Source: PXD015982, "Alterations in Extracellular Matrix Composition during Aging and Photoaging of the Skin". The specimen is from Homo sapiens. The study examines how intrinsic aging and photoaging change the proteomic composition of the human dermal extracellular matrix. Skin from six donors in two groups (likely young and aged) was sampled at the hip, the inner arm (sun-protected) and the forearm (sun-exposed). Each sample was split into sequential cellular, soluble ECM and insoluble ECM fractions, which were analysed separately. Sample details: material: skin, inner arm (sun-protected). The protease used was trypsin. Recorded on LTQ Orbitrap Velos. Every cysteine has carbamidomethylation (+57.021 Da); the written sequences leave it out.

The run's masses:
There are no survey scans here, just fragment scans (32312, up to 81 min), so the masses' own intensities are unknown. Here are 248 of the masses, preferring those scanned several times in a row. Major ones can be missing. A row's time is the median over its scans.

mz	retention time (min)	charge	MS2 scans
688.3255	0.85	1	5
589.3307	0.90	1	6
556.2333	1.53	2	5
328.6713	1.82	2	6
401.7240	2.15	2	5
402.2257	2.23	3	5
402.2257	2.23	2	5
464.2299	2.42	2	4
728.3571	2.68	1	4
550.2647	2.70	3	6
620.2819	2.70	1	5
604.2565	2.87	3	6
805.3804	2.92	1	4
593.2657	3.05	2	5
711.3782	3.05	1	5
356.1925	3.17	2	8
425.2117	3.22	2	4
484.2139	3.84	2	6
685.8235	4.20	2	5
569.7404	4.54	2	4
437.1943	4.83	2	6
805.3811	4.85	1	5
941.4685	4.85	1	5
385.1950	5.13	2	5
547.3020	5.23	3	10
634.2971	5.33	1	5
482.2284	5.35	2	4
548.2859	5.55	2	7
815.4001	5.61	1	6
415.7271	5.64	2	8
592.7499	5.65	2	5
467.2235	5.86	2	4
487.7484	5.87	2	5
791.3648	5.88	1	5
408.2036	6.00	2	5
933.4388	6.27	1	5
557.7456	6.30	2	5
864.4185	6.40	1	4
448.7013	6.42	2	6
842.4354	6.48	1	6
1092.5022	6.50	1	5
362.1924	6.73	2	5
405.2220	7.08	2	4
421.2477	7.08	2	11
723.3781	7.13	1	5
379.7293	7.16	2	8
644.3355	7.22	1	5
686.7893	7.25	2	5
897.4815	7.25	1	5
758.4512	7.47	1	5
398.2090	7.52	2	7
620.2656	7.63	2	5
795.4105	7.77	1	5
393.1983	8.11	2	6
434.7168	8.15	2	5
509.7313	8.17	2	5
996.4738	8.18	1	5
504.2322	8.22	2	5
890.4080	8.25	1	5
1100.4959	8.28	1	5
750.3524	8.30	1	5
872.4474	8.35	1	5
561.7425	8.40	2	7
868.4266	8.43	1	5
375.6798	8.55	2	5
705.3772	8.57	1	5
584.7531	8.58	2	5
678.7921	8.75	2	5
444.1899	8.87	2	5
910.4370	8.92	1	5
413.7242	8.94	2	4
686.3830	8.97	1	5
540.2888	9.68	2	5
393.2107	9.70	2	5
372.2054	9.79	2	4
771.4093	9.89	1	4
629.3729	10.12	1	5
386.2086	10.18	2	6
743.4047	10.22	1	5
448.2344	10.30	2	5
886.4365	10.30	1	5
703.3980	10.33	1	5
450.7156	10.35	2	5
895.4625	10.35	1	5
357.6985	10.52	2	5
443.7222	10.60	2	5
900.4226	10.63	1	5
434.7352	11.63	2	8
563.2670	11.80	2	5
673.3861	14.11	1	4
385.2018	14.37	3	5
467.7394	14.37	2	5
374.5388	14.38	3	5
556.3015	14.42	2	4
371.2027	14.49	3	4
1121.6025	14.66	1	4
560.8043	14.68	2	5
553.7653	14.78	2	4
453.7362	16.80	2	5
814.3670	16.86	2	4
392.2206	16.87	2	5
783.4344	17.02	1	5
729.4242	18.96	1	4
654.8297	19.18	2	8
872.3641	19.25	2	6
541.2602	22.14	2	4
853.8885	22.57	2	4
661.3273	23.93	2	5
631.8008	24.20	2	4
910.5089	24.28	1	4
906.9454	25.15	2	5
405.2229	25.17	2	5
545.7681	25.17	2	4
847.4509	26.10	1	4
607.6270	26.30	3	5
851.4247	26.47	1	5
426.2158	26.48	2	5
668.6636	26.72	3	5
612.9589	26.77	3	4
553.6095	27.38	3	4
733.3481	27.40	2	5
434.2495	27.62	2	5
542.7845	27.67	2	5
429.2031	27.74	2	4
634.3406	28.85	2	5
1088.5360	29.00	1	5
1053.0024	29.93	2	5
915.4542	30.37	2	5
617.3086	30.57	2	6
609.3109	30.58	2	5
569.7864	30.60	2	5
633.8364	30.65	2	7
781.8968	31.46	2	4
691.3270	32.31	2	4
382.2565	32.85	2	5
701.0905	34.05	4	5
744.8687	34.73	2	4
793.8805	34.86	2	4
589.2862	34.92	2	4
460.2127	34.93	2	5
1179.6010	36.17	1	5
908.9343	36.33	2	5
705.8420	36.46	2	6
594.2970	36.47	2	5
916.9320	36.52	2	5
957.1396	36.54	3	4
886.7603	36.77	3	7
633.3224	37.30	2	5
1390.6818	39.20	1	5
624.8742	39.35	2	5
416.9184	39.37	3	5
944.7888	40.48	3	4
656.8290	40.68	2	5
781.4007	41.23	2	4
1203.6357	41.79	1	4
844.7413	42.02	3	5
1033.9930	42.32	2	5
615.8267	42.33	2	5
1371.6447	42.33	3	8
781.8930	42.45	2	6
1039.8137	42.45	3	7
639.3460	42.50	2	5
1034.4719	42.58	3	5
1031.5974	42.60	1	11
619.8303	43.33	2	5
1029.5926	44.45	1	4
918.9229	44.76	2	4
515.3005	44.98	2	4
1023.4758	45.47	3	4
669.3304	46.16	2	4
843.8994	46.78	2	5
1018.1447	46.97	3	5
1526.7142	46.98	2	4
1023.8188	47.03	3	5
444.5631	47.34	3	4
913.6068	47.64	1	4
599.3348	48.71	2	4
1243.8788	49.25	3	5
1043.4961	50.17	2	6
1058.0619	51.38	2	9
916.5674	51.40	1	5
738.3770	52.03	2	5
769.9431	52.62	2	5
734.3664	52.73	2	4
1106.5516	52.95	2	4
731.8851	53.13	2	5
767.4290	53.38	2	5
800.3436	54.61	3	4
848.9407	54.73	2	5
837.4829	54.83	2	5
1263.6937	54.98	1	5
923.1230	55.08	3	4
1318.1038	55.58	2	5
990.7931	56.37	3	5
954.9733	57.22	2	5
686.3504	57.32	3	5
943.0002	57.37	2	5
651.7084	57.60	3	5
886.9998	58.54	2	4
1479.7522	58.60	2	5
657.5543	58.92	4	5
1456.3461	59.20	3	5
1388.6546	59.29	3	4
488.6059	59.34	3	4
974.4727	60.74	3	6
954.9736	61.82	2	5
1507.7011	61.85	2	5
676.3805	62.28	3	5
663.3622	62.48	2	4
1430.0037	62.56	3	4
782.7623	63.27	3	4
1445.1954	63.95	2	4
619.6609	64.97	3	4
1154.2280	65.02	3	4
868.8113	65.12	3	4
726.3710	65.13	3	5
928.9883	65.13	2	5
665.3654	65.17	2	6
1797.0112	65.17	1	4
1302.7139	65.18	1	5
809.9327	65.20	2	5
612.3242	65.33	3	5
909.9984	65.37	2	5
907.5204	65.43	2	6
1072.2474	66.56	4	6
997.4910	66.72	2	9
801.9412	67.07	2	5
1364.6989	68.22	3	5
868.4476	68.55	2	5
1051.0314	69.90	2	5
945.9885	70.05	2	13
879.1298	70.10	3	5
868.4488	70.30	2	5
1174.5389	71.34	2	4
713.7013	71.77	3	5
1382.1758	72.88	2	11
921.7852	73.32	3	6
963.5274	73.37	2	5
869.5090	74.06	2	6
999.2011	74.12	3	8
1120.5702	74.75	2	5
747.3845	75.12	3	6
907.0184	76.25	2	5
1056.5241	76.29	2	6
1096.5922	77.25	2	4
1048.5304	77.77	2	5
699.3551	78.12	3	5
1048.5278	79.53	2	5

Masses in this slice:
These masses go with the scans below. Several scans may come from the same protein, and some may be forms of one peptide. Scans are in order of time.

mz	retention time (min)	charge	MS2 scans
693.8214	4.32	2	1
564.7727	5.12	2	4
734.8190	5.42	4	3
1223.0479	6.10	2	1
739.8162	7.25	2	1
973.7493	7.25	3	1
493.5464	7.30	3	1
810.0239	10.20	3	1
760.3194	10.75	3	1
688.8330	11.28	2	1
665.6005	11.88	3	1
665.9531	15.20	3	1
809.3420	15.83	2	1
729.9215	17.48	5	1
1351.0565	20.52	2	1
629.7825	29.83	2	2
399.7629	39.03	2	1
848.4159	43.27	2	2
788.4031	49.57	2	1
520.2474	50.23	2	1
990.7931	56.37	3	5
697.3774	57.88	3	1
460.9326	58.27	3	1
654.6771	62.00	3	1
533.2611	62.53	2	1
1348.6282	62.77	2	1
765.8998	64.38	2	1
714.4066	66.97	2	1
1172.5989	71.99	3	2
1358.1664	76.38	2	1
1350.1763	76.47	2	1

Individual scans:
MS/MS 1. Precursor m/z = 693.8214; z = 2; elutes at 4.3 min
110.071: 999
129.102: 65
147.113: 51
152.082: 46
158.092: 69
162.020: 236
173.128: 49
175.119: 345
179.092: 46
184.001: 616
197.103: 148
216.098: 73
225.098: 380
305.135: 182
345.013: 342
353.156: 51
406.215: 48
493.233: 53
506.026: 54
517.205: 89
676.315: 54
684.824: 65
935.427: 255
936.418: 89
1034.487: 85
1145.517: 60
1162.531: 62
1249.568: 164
Peak identities:
- y1, 175.119
- y5, 493.233
- y9, 935.427
- y10, 1034.487
- y11, 1162.531
- y12, 1249.568
- b2, 225.098
- b3, 353.156
- y1-NH3, 158.092
- y11-NH3, 1145.517
- a2, 197.103
- prec-H2O^2, 684.824
- int. SQ, 216.098
- imm H, 110.071
Possible sequences:
#1 HSQVGQEQSSGSR (99%)

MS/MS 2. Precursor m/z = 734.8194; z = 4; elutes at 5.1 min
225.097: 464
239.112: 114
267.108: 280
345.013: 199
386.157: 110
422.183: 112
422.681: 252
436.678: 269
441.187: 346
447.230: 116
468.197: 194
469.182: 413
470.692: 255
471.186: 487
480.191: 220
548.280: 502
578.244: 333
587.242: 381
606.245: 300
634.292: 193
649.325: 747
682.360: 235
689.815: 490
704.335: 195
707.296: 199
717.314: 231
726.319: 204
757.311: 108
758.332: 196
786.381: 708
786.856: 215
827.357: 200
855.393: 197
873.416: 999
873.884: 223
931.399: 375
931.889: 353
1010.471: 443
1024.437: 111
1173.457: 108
Peak identities:
- y4, 447.230
- y5, 548.280
- y6, 649.325
- y7, 786.381
- y8, 873.416
- y9, 1010.471
- y13^2, 689.815
- y14^2, 758.332
- y15^2, 786.856
- y17^2, 873.884
- y18^2, 931.399
- y20^2, 1024.437
- y8-H2O, 855.393
- b4-H2O, 468.197
- b4-NH3, 469.182
- b5-NH3, 606.245
- b7-NH3^2, 436.678
- b8-NH3^2, 480.191
- b10-NH3, 1173.457
- b10-NH3^2, 587.242
- int. HS, 225.097
- int. HT, 239.112
- int. HE, 267.108
Possible sequences:
#1 QGYHHEHSVDSSGHSGSHHSHTTSQGR (90%)

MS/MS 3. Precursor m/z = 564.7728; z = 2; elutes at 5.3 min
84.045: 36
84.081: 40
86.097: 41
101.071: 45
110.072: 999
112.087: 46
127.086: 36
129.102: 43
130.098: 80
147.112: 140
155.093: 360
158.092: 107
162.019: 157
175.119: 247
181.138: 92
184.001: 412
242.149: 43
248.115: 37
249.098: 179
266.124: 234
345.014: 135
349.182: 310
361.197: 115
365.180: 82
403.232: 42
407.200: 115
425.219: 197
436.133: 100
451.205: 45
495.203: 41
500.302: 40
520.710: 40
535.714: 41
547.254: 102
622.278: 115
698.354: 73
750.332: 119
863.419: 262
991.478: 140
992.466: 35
Peak identities:
- y1, 175.119
- y3, 349.182
- y6, 622.278
- y7, 750.332
- y8, 863.419
- y9, 991.478
- b2, 266.124
- y1-NH3, 158.092
- b2-H2O, 248.115
- b2-NH3, 249.098
- b3-H2O, 361.197
- int. QL, 242.149
- imm Q-NH3, 84.045
- imm L/I, 86.097
- imm Q, 101.071
- imm H, 110.072
- imm R-NH3, 112.087
Possible sequences:
#1 HQLQSADSSR (99%)

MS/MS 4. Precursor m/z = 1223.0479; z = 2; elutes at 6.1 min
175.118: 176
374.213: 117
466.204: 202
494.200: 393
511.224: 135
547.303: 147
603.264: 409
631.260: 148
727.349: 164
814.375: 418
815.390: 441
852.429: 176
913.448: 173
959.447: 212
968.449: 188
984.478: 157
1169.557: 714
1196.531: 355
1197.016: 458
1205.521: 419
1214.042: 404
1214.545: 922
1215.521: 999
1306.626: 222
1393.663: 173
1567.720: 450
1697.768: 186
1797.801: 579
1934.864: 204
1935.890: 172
Peak identities:
- y1, 175.118
- y3, 374.213
- y6, 727.349
- y7, 814.375
- y8, 913.448
- y9, 984.478
- y11, 1169.557
- y12, 1306.626
- y13, 1393.663
- y15, 1567.720
- y17, 1797.801
- y18, 1934.864
- b5, 511.224
- b5-NH3, 494.200
- b6-NH3, 631.260
- prec-H2O^2, 1214.042
- prec-NH3^2, 1214.545
- int. HEQA, 466.204
Possible sequences:
#1 QSGTHHTESSSHGQAVSSHEQAR (99%)

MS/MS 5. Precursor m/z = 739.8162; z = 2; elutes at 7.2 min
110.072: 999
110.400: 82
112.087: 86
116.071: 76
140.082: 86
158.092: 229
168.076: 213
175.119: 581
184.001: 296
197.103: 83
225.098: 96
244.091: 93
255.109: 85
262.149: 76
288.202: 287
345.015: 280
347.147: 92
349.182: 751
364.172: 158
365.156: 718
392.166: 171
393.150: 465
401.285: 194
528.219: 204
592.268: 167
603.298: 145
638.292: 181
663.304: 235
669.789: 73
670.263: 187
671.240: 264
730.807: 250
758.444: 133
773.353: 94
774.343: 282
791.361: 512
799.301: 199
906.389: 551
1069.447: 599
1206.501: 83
Peak identities:
- y1, 175.119
- y2, 262.149
- y3, 349.182
- y5, 592.268
- y6, 663.304
- y7, 791.361
- y8, 906.389
- y9, 1069.447
- y10, 1206.501
- y7-H2O, 773.353
- b2-H2O, 168.076
- b3-H2O, 255.109
- b4-H2O, 392.166
- b4-NH3, 393.150
- b6-NH3, 671.240
- b7-NH3, 799.301
- a2, 158.092
- prec-H2O^2, 730.807
- int. SH-CO, 197.103
- int. SH, 225.098
- int. DQ, 244.091
- imm H, 110.072
- imm R-NH3, 112.087
Possible sequences:
#1 QGSHYDQAQDSSR (99%)

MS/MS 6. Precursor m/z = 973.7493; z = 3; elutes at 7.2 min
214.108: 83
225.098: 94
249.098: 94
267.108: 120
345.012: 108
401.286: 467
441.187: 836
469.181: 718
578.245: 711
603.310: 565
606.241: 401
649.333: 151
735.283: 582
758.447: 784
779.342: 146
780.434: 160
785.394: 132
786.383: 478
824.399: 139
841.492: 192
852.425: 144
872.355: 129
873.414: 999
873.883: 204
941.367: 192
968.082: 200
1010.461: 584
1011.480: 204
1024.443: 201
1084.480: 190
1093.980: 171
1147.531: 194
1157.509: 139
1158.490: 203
Relative to scan 2, the neutral mass is about 17.02 Da lighter. Shared peaks include that scan's y6, y7, y8, y9, y17^2 and y20^2.
Peak identities:
- y6, 649.333
- y7, 786.383
- y8, 873.414
- y9, 1010.461
- y10, 1147.531
- y17^2, 873.883
- y20^2, 1024.443
- y22^2, 1157.509
- b4, 469.181
- b5, 606.241
- b6, 735.283
- b8-H2O, 941.367
- a4, 441.187
- a5, 578.245
- int. HS, 225.098
- int. HE-H2O, 249.098
- int. HE, 267.108
Possible sequences:
#1 [-17.0265]-QGYHHEHSVDSSGHSGSHHSHTTSQGR (90%)

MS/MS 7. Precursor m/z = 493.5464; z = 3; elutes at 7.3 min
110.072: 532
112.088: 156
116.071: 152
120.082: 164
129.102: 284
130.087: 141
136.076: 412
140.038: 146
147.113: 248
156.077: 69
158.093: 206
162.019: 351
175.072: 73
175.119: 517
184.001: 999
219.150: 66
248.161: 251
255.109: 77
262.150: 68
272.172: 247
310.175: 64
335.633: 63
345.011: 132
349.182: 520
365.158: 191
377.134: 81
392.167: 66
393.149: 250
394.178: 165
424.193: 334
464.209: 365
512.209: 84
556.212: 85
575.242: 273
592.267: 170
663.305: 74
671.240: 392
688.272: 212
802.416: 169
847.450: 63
The same neutral mass as scan 5, at another charge and at about the same time. Recurring here: scan 5's y1, y2, y3, y5 and y6.
Peak identities:
- y1, 175.119
- y2, 262.150
- y3, 349.182
- y4, 464.209
- y5, 592.267
- y6, 663.305
- b6, 688.272
- y5-NH3, 575.242
- b3-H2O, 255.109
- b4-H2O, 392.167
- b4-NH3, 393.149
- b5-NH3, 556.212
- b6-NH3, 671.240
- b6-H2O^2, 335.633
- a2, 158.093
- int. SS, 175.072
- imm H, 110.072
- imm R-NH3, 112.088
- imm Y, 136.076
Possible sequences:
#1 QGSHYDQAQDSSR (99%)

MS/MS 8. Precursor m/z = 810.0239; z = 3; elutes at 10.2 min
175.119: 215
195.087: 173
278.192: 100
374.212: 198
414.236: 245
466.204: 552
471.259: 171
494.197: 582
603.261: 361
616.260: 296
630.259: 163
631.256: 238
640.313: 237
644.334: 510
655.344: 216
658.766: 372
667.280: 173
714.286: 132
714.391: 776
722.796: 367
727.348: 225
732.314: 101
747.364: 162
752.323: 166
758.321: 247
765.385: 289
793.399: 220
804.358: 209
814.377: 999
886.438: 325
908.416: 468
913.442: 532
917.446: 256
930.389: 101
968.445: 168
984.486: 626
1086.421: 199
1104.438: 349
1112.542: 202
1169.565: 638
Compared with scan 4, this peptide measures about 17.03 Da lighter. Recurring here: that scan's y1, y3, y6, y7, y8, y9 and y11. Moved by the same mass: scan 4's b5 to 494.197.
Peak identities:
- y1, 175.119
- y3, 374.212
- y5, 640.313
- y6, 727.348
- y7, 814.377
- y8, 913.442
- y9, 984.486
- y10, 1112.542
- y11, 1169.565
- b5, 494.197
- b6, 631.256
- b7, 732.314
- b12^2, 630.259
- b13^2, 658.766
- b14^2, 722.796
- b15^2, 758.321
- b7-H2O, 714.286
- b11-H2O, 1104.438
- a5, 466.204
- a6, 603.261
- prec-NH3^3, 804.358
- int. HG, 195.087
Possible sequences:
#1 [-17.0265]-QSGTHHTESSSHGQAVSSHEQAR (99%)

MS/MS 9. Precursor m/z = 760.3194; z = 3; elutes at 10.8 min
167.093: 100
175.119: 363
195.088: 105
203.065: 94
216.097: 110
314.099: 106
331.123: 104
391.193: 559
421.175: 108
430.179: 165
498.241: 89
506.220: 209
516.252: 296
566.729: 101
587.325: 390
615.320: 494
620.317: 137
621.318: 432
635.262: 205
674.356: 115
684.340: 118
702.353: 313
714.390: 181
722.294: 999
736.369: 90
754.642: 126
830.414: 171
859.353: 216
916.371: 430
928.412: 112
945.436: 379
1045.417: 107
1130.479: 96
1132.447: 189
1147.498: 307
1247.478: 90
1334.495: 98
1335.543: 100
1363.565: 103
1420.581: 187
Peak identities:
- y1, 175.119
- y3, 391.193
- y4, 506.220
- y5, 635.262
- y6, 722.294
- y7, 859.353
- y7^2, 430.179
- y8, 916.371
- y9, 1045.417
- y10, 1132.447
- y10^2, 566.729
- y11, 1247.478
- y12, 1334.495
- b5, 516.252
- b6, 615.320
- b7, 702.353
- b8, 830.414
- b9, 945.436
- b11, 1147.498
- b13, 1363.565
- b14, 1420.581
- y7-H2O^2, 421.175
- b5-H2O, 498.241
- b7-H2O, 684.340
- b9-NH3, 928.412
- b11-NH3, 1130.479
- a6, 587.325
- a7, 674.356
- prec-NH3^3, 754.642
- int. GH-CO, 167.093
- int. GH, 195.088
- int. DS, 203.065
- int. SQ, 216.097
- int. SQD, 331.123
Possible sequences:
#1 RQGSSVSQDSDSEGHSEDSER (99%)

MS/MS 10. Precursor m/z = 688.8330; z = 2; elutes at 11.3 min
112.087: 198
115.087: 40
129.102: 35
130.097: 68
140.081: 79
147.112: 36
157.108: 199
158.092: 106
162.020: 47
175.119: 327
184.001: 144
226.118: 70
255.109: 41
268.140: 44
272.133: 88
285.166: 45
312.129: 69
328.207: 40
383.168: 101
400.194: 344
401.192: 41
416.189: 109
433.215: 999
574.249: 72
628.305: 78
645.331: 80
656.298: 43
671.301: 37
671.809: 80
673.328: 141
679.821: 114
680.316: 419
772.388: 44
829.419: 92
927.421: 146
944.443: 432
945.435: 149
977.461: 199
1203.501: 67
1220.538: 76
Peak identities:
- y1, 175.119
- y4, 433.215
- y10, 977.461
- y12, 1220.538
- b2, 285.166
- b3, 400.194
- b5, 574.249
- b6, 673.328
- b7, 772.388
- b8, 829.419
- b9, 944.443
- y1-H2O, 157.108
- y1-NH3, 158.092
- y2-NH3, 272.133
- y4-NH3, 416.189
- b2-NH3, 268.140
- b3-NH3, 383.168
- b6-NH3, 656.298
- b9-NH3, 927.421
- a6, 645.331
- prec-H2O^2, 679.821
- prec-NH3^2, 680.316
- imm R-NH3, 112.087
Possible sequences:
#1 RQDSSVVGDSGNR (90%)

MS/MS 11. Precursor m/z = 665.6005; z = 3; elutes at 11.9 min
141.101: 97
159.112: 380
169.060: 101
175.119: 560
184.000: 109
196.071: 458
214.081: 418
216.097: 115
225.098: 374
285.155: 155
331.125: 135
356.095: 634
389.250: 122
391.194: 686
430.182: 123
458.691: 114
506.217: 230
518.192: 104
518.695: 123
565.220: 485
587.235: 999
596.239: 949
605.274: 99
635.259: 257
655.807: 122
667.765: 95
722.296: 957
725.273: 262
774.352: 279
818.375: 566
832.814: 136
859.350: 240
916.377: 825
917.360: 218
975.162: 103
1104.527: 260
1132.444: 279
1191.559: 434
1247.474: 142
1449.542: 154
Compared with scan 9, the neutral mass is about 284.16 Da lighter. Recurring here: that scan's y4, y5, y6, y7, y7^2, y8, y10 and y11.
Peak identities:
- y1, 175.119
- y3, 391.194
- y4, 506.217
- y5, 635.259
- y6, 722.296
- y7, 859.350
- y7^2, 430.182
- y8, 916.377
- y8^2, 458.691
- y10, 1132.444
- y11, 1247.474
- y12^2, 667.765
- y13, 1449.542
- y13^2, 725.273
- y15^2, 832.814
- y17-NH3^2, 917.360
- b3-H2O, 214.081
- int. SQ, 216.097
- int. HS, 225.098
- int. SQD, 331.125
Possible sequences:
#1 GSSVSQDSDSEGHSEDSER (99%)

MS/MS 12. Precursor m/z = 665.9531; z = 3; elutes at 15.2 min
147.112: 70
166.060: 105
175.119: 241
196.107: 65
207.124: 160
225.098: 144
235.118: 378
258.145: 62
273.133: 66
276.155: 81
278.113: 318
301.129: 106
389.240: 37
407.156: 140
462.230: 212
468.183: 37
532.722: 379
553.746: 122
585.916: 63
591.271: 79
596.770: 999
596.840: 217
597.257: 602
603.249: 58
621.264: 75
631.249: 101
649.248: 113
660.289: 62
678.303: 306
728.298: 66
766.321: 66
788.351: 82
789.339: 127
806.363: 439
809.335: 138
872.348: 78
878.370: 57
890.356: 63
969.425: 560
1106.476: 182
Peak identities:
- y1, 175.119
- y4, 462.230
- y5, 591.271
- y6, 678.303
- y7, 806.363
- y8, 969.425
- y9, 1106.476
- y9^2, 553.746
- y14^2, 809.335
- b9, 890.356
- y7-H2O, 788.351
- y7-NH3, 789.339
- b9-H2O, 872.348
Possible sequences:
#1 GSPHSSSSYHYQSEGTER (90%)

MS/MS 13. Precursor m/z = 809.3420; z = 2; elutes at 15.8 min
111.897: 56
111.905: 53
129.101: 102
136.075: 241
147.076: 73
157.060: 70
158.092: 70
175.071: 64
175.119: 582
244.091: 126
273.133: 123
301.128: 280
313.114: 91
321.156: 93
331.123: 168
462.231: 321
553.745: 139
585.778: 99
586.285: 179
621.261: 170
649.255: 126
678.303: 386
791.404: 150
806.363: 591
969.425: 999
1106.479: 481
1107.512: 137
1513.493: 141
Against scan 12, this peptide measures about 378.17 Da lighter. Shared peaks include scan 12's y1, y4, y6, y7, y8, y9 and y9^2.
Peak identities:
- y1, 175.119
- y4, 462.231
- y6, 678.303
- y7, 806.363
- y8, 969.425
- y9, 1106.479
- y9^2, 553.745
- b2, 175.071
- b6, 649.255
- y1-NH3, 158.092
- b2-H2O, 157.060
- b3-H2O, 244.091
- b4-H2O, 331.123
- a2, 147.076
- a6, 621.261
- int. YH-CO, 273.133
- int. YH, 301.128
- imm Y, 136.075
Possible sequences:
#1 SSSSYHYQSEGTER (99%)

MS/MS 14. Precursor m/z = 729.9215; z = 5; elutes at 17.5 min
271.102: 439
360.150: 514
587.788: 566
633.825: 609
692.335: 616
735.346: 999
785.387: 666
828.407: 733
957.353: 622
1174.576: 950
Peak identities:
- y11, 1174.576
- y11^2, 587.788
- y14^2, 735.346
- y16^2, 828.407
- b4-H2O, 271.102
- int. SGSQ, 360.150
Possible sequences:
#1 GSSGSQVTNSEGHSEDSDTQSVSAHGQAGPHQQSHK (60%)

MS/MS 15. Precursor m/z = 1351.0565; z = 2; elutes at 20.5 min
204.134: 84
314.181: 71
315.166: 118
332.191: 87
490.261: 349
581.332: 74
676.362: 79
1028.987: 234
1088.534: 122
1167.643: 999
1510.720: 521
Peak identities:
- y2, 204.134
- y3, 332.191
- y5, 490.261
- y7, 676.362
- y3-H2O, 314.181
- y3-NH3, 315.166
Possible sequences:
#1 GYSGSQASDSEGHSEDSDTQSVSAQGK (60%)

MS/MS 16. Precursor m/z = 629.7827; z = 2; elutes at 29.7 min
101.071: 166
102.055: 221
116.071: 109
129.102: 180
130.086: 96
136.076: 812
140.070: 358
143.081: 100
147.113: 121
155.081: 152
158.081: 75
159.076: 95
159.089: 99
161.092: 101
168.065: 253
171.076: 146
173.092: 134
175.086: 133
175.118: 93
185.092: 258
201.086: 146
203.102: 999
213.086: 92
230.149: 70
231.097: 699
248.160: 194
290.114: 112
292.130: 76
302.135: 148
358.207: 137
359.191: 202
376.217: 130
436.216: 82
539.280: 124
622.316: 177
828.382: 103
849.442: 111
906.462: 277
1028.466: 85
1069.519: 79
Peak identities:
- y1, 147.113
- y2, 248.160
- y3, 376.217
- y4, 539.280
- y6, 828.382
- y8, 1028.466
- b2, 231.097
- b3, 302.135
- y1-H2O, 129.102
- y1-NH3, 130.086
- y2-H2O, 230.149
- y3-H2O, 358.207
- y3-NH3, 359.191
- b2-H2O, 213.086
- a2, 203.102
- int. EA-CO, 173.092
- int. EA, 201.086
- int. SW[+15.9949], 290.114
- int. YQ, 292.130
- imm Q, 101.071
- imm E, 102.055
- imm Y, 136.076
- imm W, 159.089
Possible sequences:
#1 TEAESW[+15.9949]YQTK (75%)

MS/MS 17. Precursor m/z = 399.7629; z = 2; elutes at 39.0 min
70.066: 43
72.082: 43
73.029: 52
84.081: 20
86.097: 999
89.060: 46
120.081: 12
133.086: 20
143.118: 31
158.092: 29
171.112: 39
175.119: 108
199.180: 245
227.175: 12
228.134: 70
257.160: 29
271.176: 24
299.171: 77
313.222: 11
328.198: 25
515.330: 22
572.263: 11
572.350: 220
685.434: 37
Peak identities:
- y1, 175.119
- y5, 515.330
- y6, 572.350
- y7, 685.434
- b2, 227.175
- y1-NH3, 158.092
- y2-NH3, 257.160
- y3-NH3, 328.198
- a2, 199.180
- int. LG-CO, 143.118
- int. LG, 171.112
- int. LGG, 228.134
- int. GGLA, 299.171
- imm V, 72.082
- imm L/I, 86.097
Possible sequences:
#1 LLGGLAVR (80%)

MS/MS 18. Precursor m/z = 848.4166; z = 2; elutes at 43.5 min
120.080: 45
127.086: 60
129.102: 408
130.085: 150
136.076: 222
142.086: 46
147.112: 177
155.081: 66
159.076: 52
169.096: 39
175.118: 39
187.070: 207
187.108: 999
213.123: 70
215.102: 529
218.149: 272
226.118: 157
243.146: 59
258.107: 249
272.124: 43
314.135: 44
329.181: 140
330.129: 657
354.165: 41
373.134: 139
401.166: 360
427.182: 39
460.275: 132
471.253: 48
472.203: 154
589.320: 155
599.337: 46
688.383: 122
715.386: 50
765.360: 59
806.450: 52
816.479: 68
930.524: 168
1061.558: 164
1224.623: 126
Peak identities:
- y1, 147.112
- y2, 218.149
- y4, 460.275
- y5, 589.320
- y6, 688.383
- y7, 816.479
- y8, 930.524
- y9, 1061.558
- y10, 1224.623
- b2, 215.102
- b3, 330.129
- b4, 401.166
- b5, 472.203
- y1-H2O, 129.102
- y1-NH3, 130.085
- y3-H2O, 329.181
- a2, 187.108
- int. DA-CO, 159.076
- int. DA, 187.070
- int. NK, 243.146
- int. DAA, 258.107
- int. NKVE, 471.253
- imm Y, 136.076
Possible sequences:
#1 DVDAAYMNKVELEAK (99%)

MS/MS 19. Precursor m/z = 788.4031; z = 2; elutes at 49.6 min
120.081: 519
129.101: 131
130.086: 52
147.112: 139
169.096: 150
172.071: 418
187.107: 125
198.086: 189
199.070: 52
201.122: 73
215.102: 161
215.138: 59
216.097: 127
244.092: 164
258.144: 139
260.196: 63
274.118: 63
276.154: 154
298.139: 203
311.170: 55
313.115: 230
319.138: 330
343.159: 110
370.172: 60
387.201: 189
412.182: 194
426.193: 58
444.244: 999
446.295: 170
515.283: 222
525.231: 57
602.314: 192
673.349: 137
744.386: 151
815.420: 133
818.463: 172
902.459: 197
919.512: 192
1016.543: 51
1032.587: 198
Peak identities:
- y1, 147.112
- y2, 276.154
- y4, 444.244
- y5, 515.283
- y6, 602.314
- y7, 673.349
- y8, 744.386
- y9, 815.420
- y10, 902.459
- b2, 172.071
- b3, 319.138
- y1-H2O, 129.101
- y1-NH3, 130.086
- y2-H2O, 258.144
- int. AP, 169.096
- int. LS, 201.122
- int. PAE, 298.139
- imm F, 120.081
Possible sequences:
#1 GNFLELSAAASAPAEK (99%)
Probably co-isolated: VDQSILTGESVSVIK, charge 2, m/z 787.93; its peaks: b2 215.102, y2 260.196, b3 343.159, y4 446.295, y8 818.463, y9 919.512, y10 1032.587

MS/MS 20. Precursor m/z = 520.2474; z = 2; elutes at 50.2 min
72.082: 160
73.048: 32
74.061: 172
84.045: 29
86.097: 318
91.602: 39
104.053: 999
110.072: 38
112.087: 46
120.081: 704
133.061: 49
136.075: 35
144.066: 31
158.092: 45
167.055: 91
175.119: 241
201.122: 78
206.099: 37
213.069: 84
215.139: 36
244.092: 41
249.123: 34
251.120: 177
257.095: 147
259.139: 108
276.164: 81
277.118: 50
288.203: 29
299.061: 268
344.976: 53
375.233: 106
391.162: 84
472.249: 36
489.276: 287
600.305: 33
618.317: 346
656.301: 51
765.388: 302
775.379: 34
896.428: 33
Peak identities:
- y1, 175.119
- y2, 276.164
- y3, 375.233
- y4, 489.276
- y5, 618.317
- y6, 765.388
- y7, 896.428
- b1, 144.066
- y1-NH3, 158.092
- y2-NH3, 259.139
- y4-NH3, 472.249
- y5-H2O, 600.305
- b2-H2O, 257.095
- int. VT, 201.122
- int. EN, 244.092
- int. FE-CO, 249.123
- int. FE, 277.118
- int. FEN, 391.162
- imm V, 72.082
- imm T, 74.061
- imm E-H2O, 84.045
- imm M, 104.053
- imm R-NH3, 112.087
- imm F, 120.081
Possible sequences:
#1 [+42.0106]-TMFENVTR (99%)

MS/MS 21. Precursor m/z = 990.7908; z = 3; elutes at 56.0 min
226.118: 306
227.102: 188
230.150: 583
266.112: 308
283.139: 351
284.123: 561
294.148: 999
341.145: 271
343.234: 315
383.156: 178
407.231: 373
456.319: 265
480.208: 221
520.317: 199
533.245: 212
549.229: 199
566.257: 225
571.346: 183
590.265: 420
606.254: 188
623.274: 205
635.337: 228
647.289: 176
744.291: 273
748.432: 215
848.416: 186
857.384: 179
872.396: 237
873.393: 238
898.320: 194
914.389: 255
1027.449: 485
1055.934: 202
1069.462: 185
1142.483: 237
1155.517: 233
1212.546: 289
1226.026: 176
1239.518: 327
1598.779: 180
Peak identities:
- y2, 294.148
- y3, 407.231
- y4, 520.317
- y5, 635.337
- y6, 748.432
- b3, 284.123
- b4, 341.145
- b6, 566.257
- b7, 623.274
- b11, 1027.449
- b12, 1155.517
- b13, 1212.546
- b24^2, 1226.026
- y2-CH4SO, 230.150
- y3-CH4SO, 343.234
- y4-CH4SO, 456.319
- y5-CH4SO, 571.346
- b3-H2O, 266.112
- b6-NH3, 549.229
- b7-NH3, 606.254
- b10-H2O, 872.396
- int. PQ, 226.118
- int. PE, 227.102
- int. GPQ, 283.139
- int. P[+15.9949]GPD, 383.156
- int. PP[+15.9949]GPD, 480.208
- int. PP[+15.9949]GHQ, 533.245
- int. PP[+15.9949]GHQG, 590.265
- b10-H2O isotope, 873.393
Possible sequences:
#1 GPEGPQGPP[+15.9949]GHQGPP[+15.9949]GPDECEILDIIM[+15.9949]K (30%)

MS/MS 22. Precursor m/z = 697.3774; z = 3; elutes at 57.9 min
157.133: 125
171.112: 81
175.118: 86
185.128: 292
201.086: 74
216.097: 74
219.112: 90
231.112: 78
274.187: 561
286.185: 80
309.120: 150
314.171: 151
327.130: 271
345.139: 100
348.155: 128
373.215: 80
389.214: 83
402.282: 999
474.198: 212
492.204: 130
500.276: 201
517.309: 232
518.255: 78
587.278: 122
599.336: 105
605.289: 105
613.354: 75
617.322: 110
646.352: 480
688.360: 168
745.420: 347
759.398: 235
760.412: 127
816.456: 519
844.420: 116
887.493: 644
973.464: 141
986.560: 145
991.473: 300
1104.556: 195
Peak identities:
- y3, 402.282
- y4, 517.309
- y5, 646.352
- y6, 745.420
- y6^2, 373.215
- y7, 816.456
- y8, 887.493
- y9, 986.560
- b3, 345.139
- b4, 492.204
- b5, 605.289
- b8, 991.473
- b9, 1104.556
- y2-NH3, 286.185
- b3-H2O, 327.130
- b4-H2O, 474.198
- b5-H2O, 587.278
- b7-H2O, 844.420
- b8-H2O, 973.464
- int. VA, 171.112
- int. SQ, 216.097
Possible sequences:
#1 ESQFLKEELVAAVEDVRK (99%)

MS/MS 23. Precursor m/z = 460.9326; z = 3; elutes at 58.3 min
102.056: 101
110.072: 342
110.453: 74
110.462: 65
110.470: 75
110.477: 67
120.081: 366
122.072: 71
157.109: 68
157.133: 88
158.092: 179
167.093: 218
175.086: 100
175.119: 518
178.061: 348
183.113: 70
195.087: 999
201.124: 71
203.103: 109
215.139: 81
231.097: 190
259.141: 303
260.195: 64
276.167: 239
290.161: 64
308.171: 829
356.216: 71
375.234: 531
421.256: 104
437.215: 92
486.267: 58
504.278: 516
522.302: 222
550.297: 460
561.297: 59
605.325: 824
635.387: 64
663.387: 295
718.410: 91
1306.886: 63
Peak identities:
- y1, 175.119
- y2, 276.167
- y3, 375.234
- y4, 504.278
- y5, 605.325
- y6, 718.410
- b2, 195.087
- b3, 308.171
- b4, 421.256
- b5, 550.297
- b6, 663.387
- y1-H2O, 157.109
- y1-NH3, 158.092
- y2-NH3, 259.141
- y4-H2O, 486.267
- b3-H2O, 290.161
- a2, 167.093
- a5, 522.302
- a6, 635.387
- int. VT-H2O, 183.113
- int. VT, 201.124
- int. TE-CO, 203.103
- int. LT, 215.139
- int. TE, 231.097
- int. ILE, 356.216
- imm E, 102.056
- imm H, 110.072
Possible sequences:
#1 GHILELLTEVTR (99%)

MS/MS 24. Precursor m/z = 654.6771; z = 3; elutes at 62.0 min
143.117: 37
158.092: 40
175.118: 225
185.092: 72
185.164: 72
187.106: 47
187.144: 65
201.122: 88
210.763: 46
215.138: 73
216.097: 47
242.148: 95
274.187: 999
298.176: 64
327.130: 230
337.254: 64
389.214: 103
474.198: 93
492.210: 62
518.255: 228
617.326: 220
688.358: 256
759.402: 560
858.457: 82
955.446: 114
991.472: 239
Compared with scan 22, the neutral mass is about 128.10 Da lighter. Recurring here: scan 22's b4 and b8. Shifted by that mass: scan 22's y3 to 274.187 (y2 here), y4 to 389.214 (y3 here), y5 to 518.255 (y4 here), y6 to 617.326 (y5 here), y7 to 688.358 (y6 here).
Peak identities:
- y1, 175.118
- y2, 274.187
- y3, 389.214
- y4, 518.255
- y5, 617.326
- y6, 688.358
- y7, 759.402
- y8, 858.457
- b4, 492.210
- b8, 991.472
- y1-NH3, 158.092
- b3-H2O, 327.130
- b4-H2O, 474.198
- int. SQ, 216.097
- int. VAA, 242.148
Possible sequences:
#1 ESQFLKEELVAAVEDVR (99%)

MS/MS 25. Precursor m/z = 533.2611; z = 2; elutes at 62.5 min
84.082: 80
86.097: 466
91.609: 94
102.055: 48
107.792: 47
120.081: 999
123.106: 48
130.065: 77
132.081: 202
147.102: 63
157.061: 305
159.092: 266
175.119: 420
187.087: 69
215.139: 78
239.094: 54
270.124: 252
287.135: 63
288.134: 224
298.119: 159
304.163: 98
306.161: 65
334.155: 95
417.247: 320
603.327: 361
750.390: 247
Peak identities:
- y1, 175.119
- y2, 304.163
- y3, 417.247
- y4, 603.327
- y5, 750.390
- y2-NH3, 287.135
- b2-H2O, 298.119
- a1, 102.055
- a2, 288.134
- int. WF-CO, 306.161
- int. WF, 334.155
- imm L/I, 86.097
- imm F, 120.081
- imm W, 159.092
Possible sequences:
#1 EWFWLER (99%)

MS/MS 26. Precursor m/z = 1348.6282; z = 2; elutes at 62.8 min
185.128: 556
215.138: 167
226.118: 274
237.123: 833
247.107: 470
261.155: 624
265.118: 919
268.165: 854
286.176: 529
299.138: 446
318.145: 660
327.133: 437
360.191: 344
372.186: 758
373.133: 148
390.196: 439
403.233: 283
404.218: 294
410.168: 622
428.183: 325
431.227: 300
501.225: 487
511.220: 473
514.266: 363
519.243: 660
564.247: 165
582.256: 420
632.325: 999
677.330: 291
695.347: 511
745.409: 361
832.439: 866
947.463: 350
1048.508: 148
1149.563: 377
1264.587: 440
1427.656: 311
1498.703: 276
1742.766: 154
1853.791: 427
Peak identities:
- y2, 261.155
- y3, 390.196
- y4, 519.243
- y5, 632.325
- y6, 745.409
- y7, 832.439
- y8, 947.463
- y9, 1048.508
- y10, 1149.563
- y11, 1264.587
- y12, 1427.656
- y13, 1498.703
- y15, 1742.766
- b2, 185.128
- b3, 286.176
- y3-H2O, 372.186
- y4-H2O, 501.225
- y16-NH3, 1853.791
- b3-H2O, 268.165
- b4-H2O, 431.227
- b6-H2O, 695.347
- int. TI, 215.138
- int. TY-CO, 237.123
- int. TY-H2O, 247.107
- int. TY, 265.118
- int. YY-CO, 299.138
- int. YY, 327.133
- int. QDE, 373.133
- int. TYY-H2O, 410.168
- int. TYY, 428.183
Possible sequences:
#1 IATYYTIQDEAYDTTDSLLEENK (99%)

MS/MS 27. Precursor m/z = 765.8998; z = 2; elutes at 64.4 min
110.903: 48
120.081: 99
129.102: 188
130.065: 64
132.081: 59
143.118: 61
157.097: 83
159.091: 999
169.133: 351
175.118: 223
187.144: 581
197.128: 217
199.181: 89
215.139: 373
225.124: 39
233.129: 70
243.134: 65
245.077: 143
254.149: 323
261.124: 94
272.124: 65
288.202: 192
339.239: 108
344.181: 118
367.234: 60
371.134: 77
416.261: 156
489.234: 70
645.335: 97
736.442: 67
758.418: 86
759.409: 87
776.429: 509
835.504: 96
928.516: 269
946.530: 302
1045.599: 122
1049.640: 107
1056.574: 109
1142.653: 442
Peak identities:
- y1, 175.118
- y2, 288.202
- y6, 776.429
- y8, 946.530
- y9, 1045.599
- y10, 1142.653
- y6-H2O, 758.418
- y8-H2O, 928.516
- b3-H2O, 371.134
- int. VG-CO, 129.102
- int. VG, 157.097
- int. PV-CO, 169.133
- int. PV, 197.128
- int. EI-CO, 215.139
- int. EI-H2O, 225.124
- int. PY-CO, 233.129
- int. EI, 243.134
- int. PVG, 254.149
- int. PY, 261.124
- int. PVGL, 367.234
- int. PYVE, 489.234
- imm W, 159.091
Possible sequences:
#1 DSWPVGLPYVEIR (99%)

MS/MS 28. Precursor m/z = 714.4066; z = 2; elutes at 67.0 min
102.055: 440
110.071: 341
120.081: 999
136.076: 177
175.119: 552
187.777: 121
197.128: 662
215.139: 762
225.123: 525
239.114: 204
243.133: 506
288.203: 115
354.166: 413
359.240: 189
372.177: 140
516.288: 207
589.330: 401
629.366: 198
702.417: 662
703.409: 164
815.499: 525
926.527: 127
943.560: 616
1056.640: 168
Peak identities:
- y1, 175.119
- y2, 288.203
- y3, 359.240
- y5, 589.330
- y6, 702.417
- y7, 815.499
- y8, 943.560
- y9, 1056.640
- b2, 243.133
- b3, 372.177
- y8-NH3, 926.527
- b2-H2O, 225.123
- b3-H2O, 354.166
- a1, 102.055
- a2, 215.139
Possible sequences:
#1 ELELQILTEAIR (99%)

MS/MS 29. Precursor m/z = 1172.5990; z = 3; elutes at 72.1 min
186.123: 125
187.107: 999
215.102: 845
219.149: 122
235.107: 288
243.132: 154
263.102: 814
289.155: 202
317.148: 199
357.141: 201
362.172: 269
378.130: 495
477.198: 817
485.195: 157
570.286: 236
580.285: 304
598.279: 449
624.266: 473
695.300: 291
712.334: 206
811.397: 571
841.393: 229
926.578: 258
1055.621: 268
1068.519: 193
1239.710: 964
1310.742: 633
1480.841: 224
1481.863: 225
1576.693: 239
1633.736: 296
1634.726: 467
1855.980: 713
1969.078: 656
Peak identities:
- y9, 926.578
- y10, 1055.621
- y12, 1239.710
- y13, 1310.742
- y15, 1480.841
- y18, 1855.980
- b2, 215.102
- b3, 362.172
- b4, 477.198
- b5, 624.266
- a2, 187.107
- int. FD-CO, 235.107
- int. FD, 263.102
- int. PGSD, 357.141
- int. PGSDQ, 485.195
- int. PGSDQL, 598.279
Possible sequences:
#1 DVFDFIPGSDQLNVISCQGLAPSQ[+0.9840]GRPGLSLVK (90%)

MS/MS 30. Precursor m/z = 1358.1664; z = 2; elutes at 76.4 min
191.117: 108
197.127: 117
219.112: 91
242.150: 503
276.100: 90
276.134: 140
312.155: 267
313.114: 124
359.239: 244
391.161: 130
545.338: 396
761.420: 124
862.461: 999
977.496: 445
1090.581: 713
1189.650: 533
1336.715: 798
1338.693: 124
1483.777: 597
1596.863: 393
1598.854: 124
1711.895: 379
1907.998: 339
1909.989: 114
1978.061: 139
Peak identities:
- y3, 359.239
- y5, 545.338
- y7, 761.420
- y8, 862.461
- y9, 977.496
- y10, 1090.581
- y11, 1189.650
- y12, 1336.715
- y13, 1483.777
- y14, 1596.863
- y15, 1711.895
- b3, 242.150
- int. AF-CO, 191.117
- int. AF, 219.112
- int. FQ, 276.134
- int. FQD, 391.161
Possible sequences:
#1 AVAFQDCP[+15.9949]VDLFFVLDTSESVALR (45%)

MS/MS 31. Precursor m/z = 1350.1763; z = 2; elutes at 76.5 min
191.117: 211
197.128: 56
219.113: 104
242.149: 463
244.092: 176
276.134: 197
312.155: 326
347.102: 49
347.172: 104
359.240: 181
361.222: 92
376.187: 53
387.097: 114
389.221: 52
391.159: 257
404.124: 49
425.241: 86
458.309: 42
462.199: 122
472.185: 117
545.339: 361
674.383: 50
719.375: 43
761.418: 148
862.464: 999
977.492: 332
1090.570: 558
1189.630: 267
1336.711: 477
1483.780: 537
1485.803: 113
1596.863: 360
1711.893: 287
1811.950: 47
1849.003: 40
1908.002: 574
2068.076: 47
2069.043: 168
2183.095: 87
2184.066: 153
Peak identities:
- y3, 359.240
- y4, 458.309
- y5, 545.339
- y6, 674.383
- y7, 761.418
- y8, 862.464
- y9, 977.492
- y10, 1090.570
- y11, 1189.630
- y12, 1336.711
- y13, 1483.780
- y14, 1596.863
- y15, 1711.893
- y17, 1908.002
- y19, 2183.095
- b3, 242.149
- b4, 389.221
- a4, 361.222
- int. AF-CO, 191.117
- int. PV, 197.128
- int. AF, 219.113
- int. QD, 244.092
- int. FQ, 276.134
- int. PVD, 312.155
- int. AFQ, 347.172
- int. DLF, 376.187
- int. FQD, 391.159
- int. QDC, 404.124
- int. PVDL, 425.241
- int. AFQD, 462.199
- int. DCPV, 472.185
- int. PVDLFF, 719.375
Possible sequences:
#1 AVAFQDCPVDLFFVLDTSESVALR (99%)

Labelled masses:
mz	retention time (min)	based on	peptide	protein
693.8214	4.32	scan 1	HSQVGQEQSSGSR	FLG
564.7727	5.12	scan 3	HQLQSADSSR	FLG
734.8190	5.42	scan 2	QGYHHEHSVDSSGHSGSHHSHTTSQGR	FLG
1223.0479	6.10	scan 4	QSGTHHTESSSHGQAVSSHEQAR	FLG
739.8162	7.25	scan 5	QGSHYDQAQDSSR	FLG
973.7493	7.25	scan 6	[-17.0265]-QGYHHEHSVDSSGHSGSHHSHTTSQGR	FLG
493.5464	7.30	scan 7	QGSHYDQAQDSSR	FLG
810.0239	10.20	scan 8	[-17.0265]-QSGTHHTESSSHGQAVSSHEQAR	FLG
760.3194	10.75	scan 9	RQGSSVSQDSDSEGHSEDSER	FLG
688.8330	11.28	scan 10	RQDSSVVGDSGNR	FLG
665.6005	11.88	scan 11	GSSVSQDSDSEGHSEDSER	FLG
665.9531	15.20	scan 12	GSPHSSSSYHYQSEGTER	FLG
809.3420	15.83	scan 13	SSSSYHYQSEGTER	FLG
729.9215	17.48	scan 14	GSSGSQVTNSEGHSEDSDTQSVSAHGQAGPHQQSHK (uncertain)	FLG, if the peptide is right
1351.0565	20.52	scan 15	GYSGSQASDSEGHSEDSDTQSVSAQGK (uncertain)	FLG, if the peptide is right
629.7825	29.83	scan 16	TEAESW[+15.9949]YQTK (uncertain)	KRT5 (or a close relative), if the peptide is right
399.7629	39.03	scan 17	LLGGLAVR (uncertain)	RPS3, if the peptide is right
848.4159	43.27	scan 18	DVDAAYMNKVELEAK	KRT5 (or a close relative)
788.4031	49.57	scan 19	GNFLELSAAASAPAEK	VWA1
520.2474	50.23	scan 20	[+42.0106]-TMFENVTR	GSDMA
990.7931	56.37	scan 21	GPEGPQGPP[+15.9949]GHQGPP[+15.9949]GPDECEILDIIM[+15.9949]K (only a guess)	COL6A1, if the peptide is right
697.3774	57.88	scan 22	ESQFLKEELVAAVEDVRK	CTNNA1
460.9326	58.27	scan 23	GHILELLTEVTR	CASP14
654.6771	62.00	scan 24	ESQFLKEELVAAVEDVR	CTNNA1
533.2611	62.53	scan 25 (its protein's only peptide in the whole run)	EWFWLER	CERS3 (rests on one peptide)
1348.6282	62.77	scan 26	IATYYTIQDEAYDTTDSLLEENK	FLG
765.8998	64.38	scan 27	DSWPVGLPYVEIR	ACER1
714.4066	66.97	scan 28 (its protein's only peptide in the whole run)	ELELQILTEAIR	ARHGEF7 (rests on one peptide)
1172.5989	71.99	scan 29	DVFDFIPGSDQLNVISCQGLAPSQ[+0.9840]GRPGLSLVK	COL6A1
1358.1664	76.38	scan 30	AVAFQDCP[+15.9949]VDLFFVLDTSESVALR (only a guess)	COL6A1, if the peptide is right
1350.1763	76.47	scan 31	AVAFQDCPVDLFFVLDTSESVALR	COL6A1

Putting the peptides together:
- Scans 1, 2, 3, 4, 5, 6, 7, 8, 9, 10, 11, 12, 13 and 26: 11 peptides of Filaggrin (FLG, P20930). These scans cover residues 233-255, 712-721, 941-961, 1249-1261, 1328-1350, 1700-1712, 2115-2127, 2798-2824 and 3948-3965 of its 4061 residues. Scans 14 and 15 may belong here too.
- Scans 22 and 24: 2 peptides of Catenin alpha-1 (CTNNA1, P35221). These scans cover residues 82-99 of its 906 residues.
- Scans 29 and 31: 2 peptides of Collagen alpha-1(VI) chain (COL6A1, P12109). These scans cover residues 28-51 and 758-790 of its 1028 residues. Scans 21 and 30 may belong here too.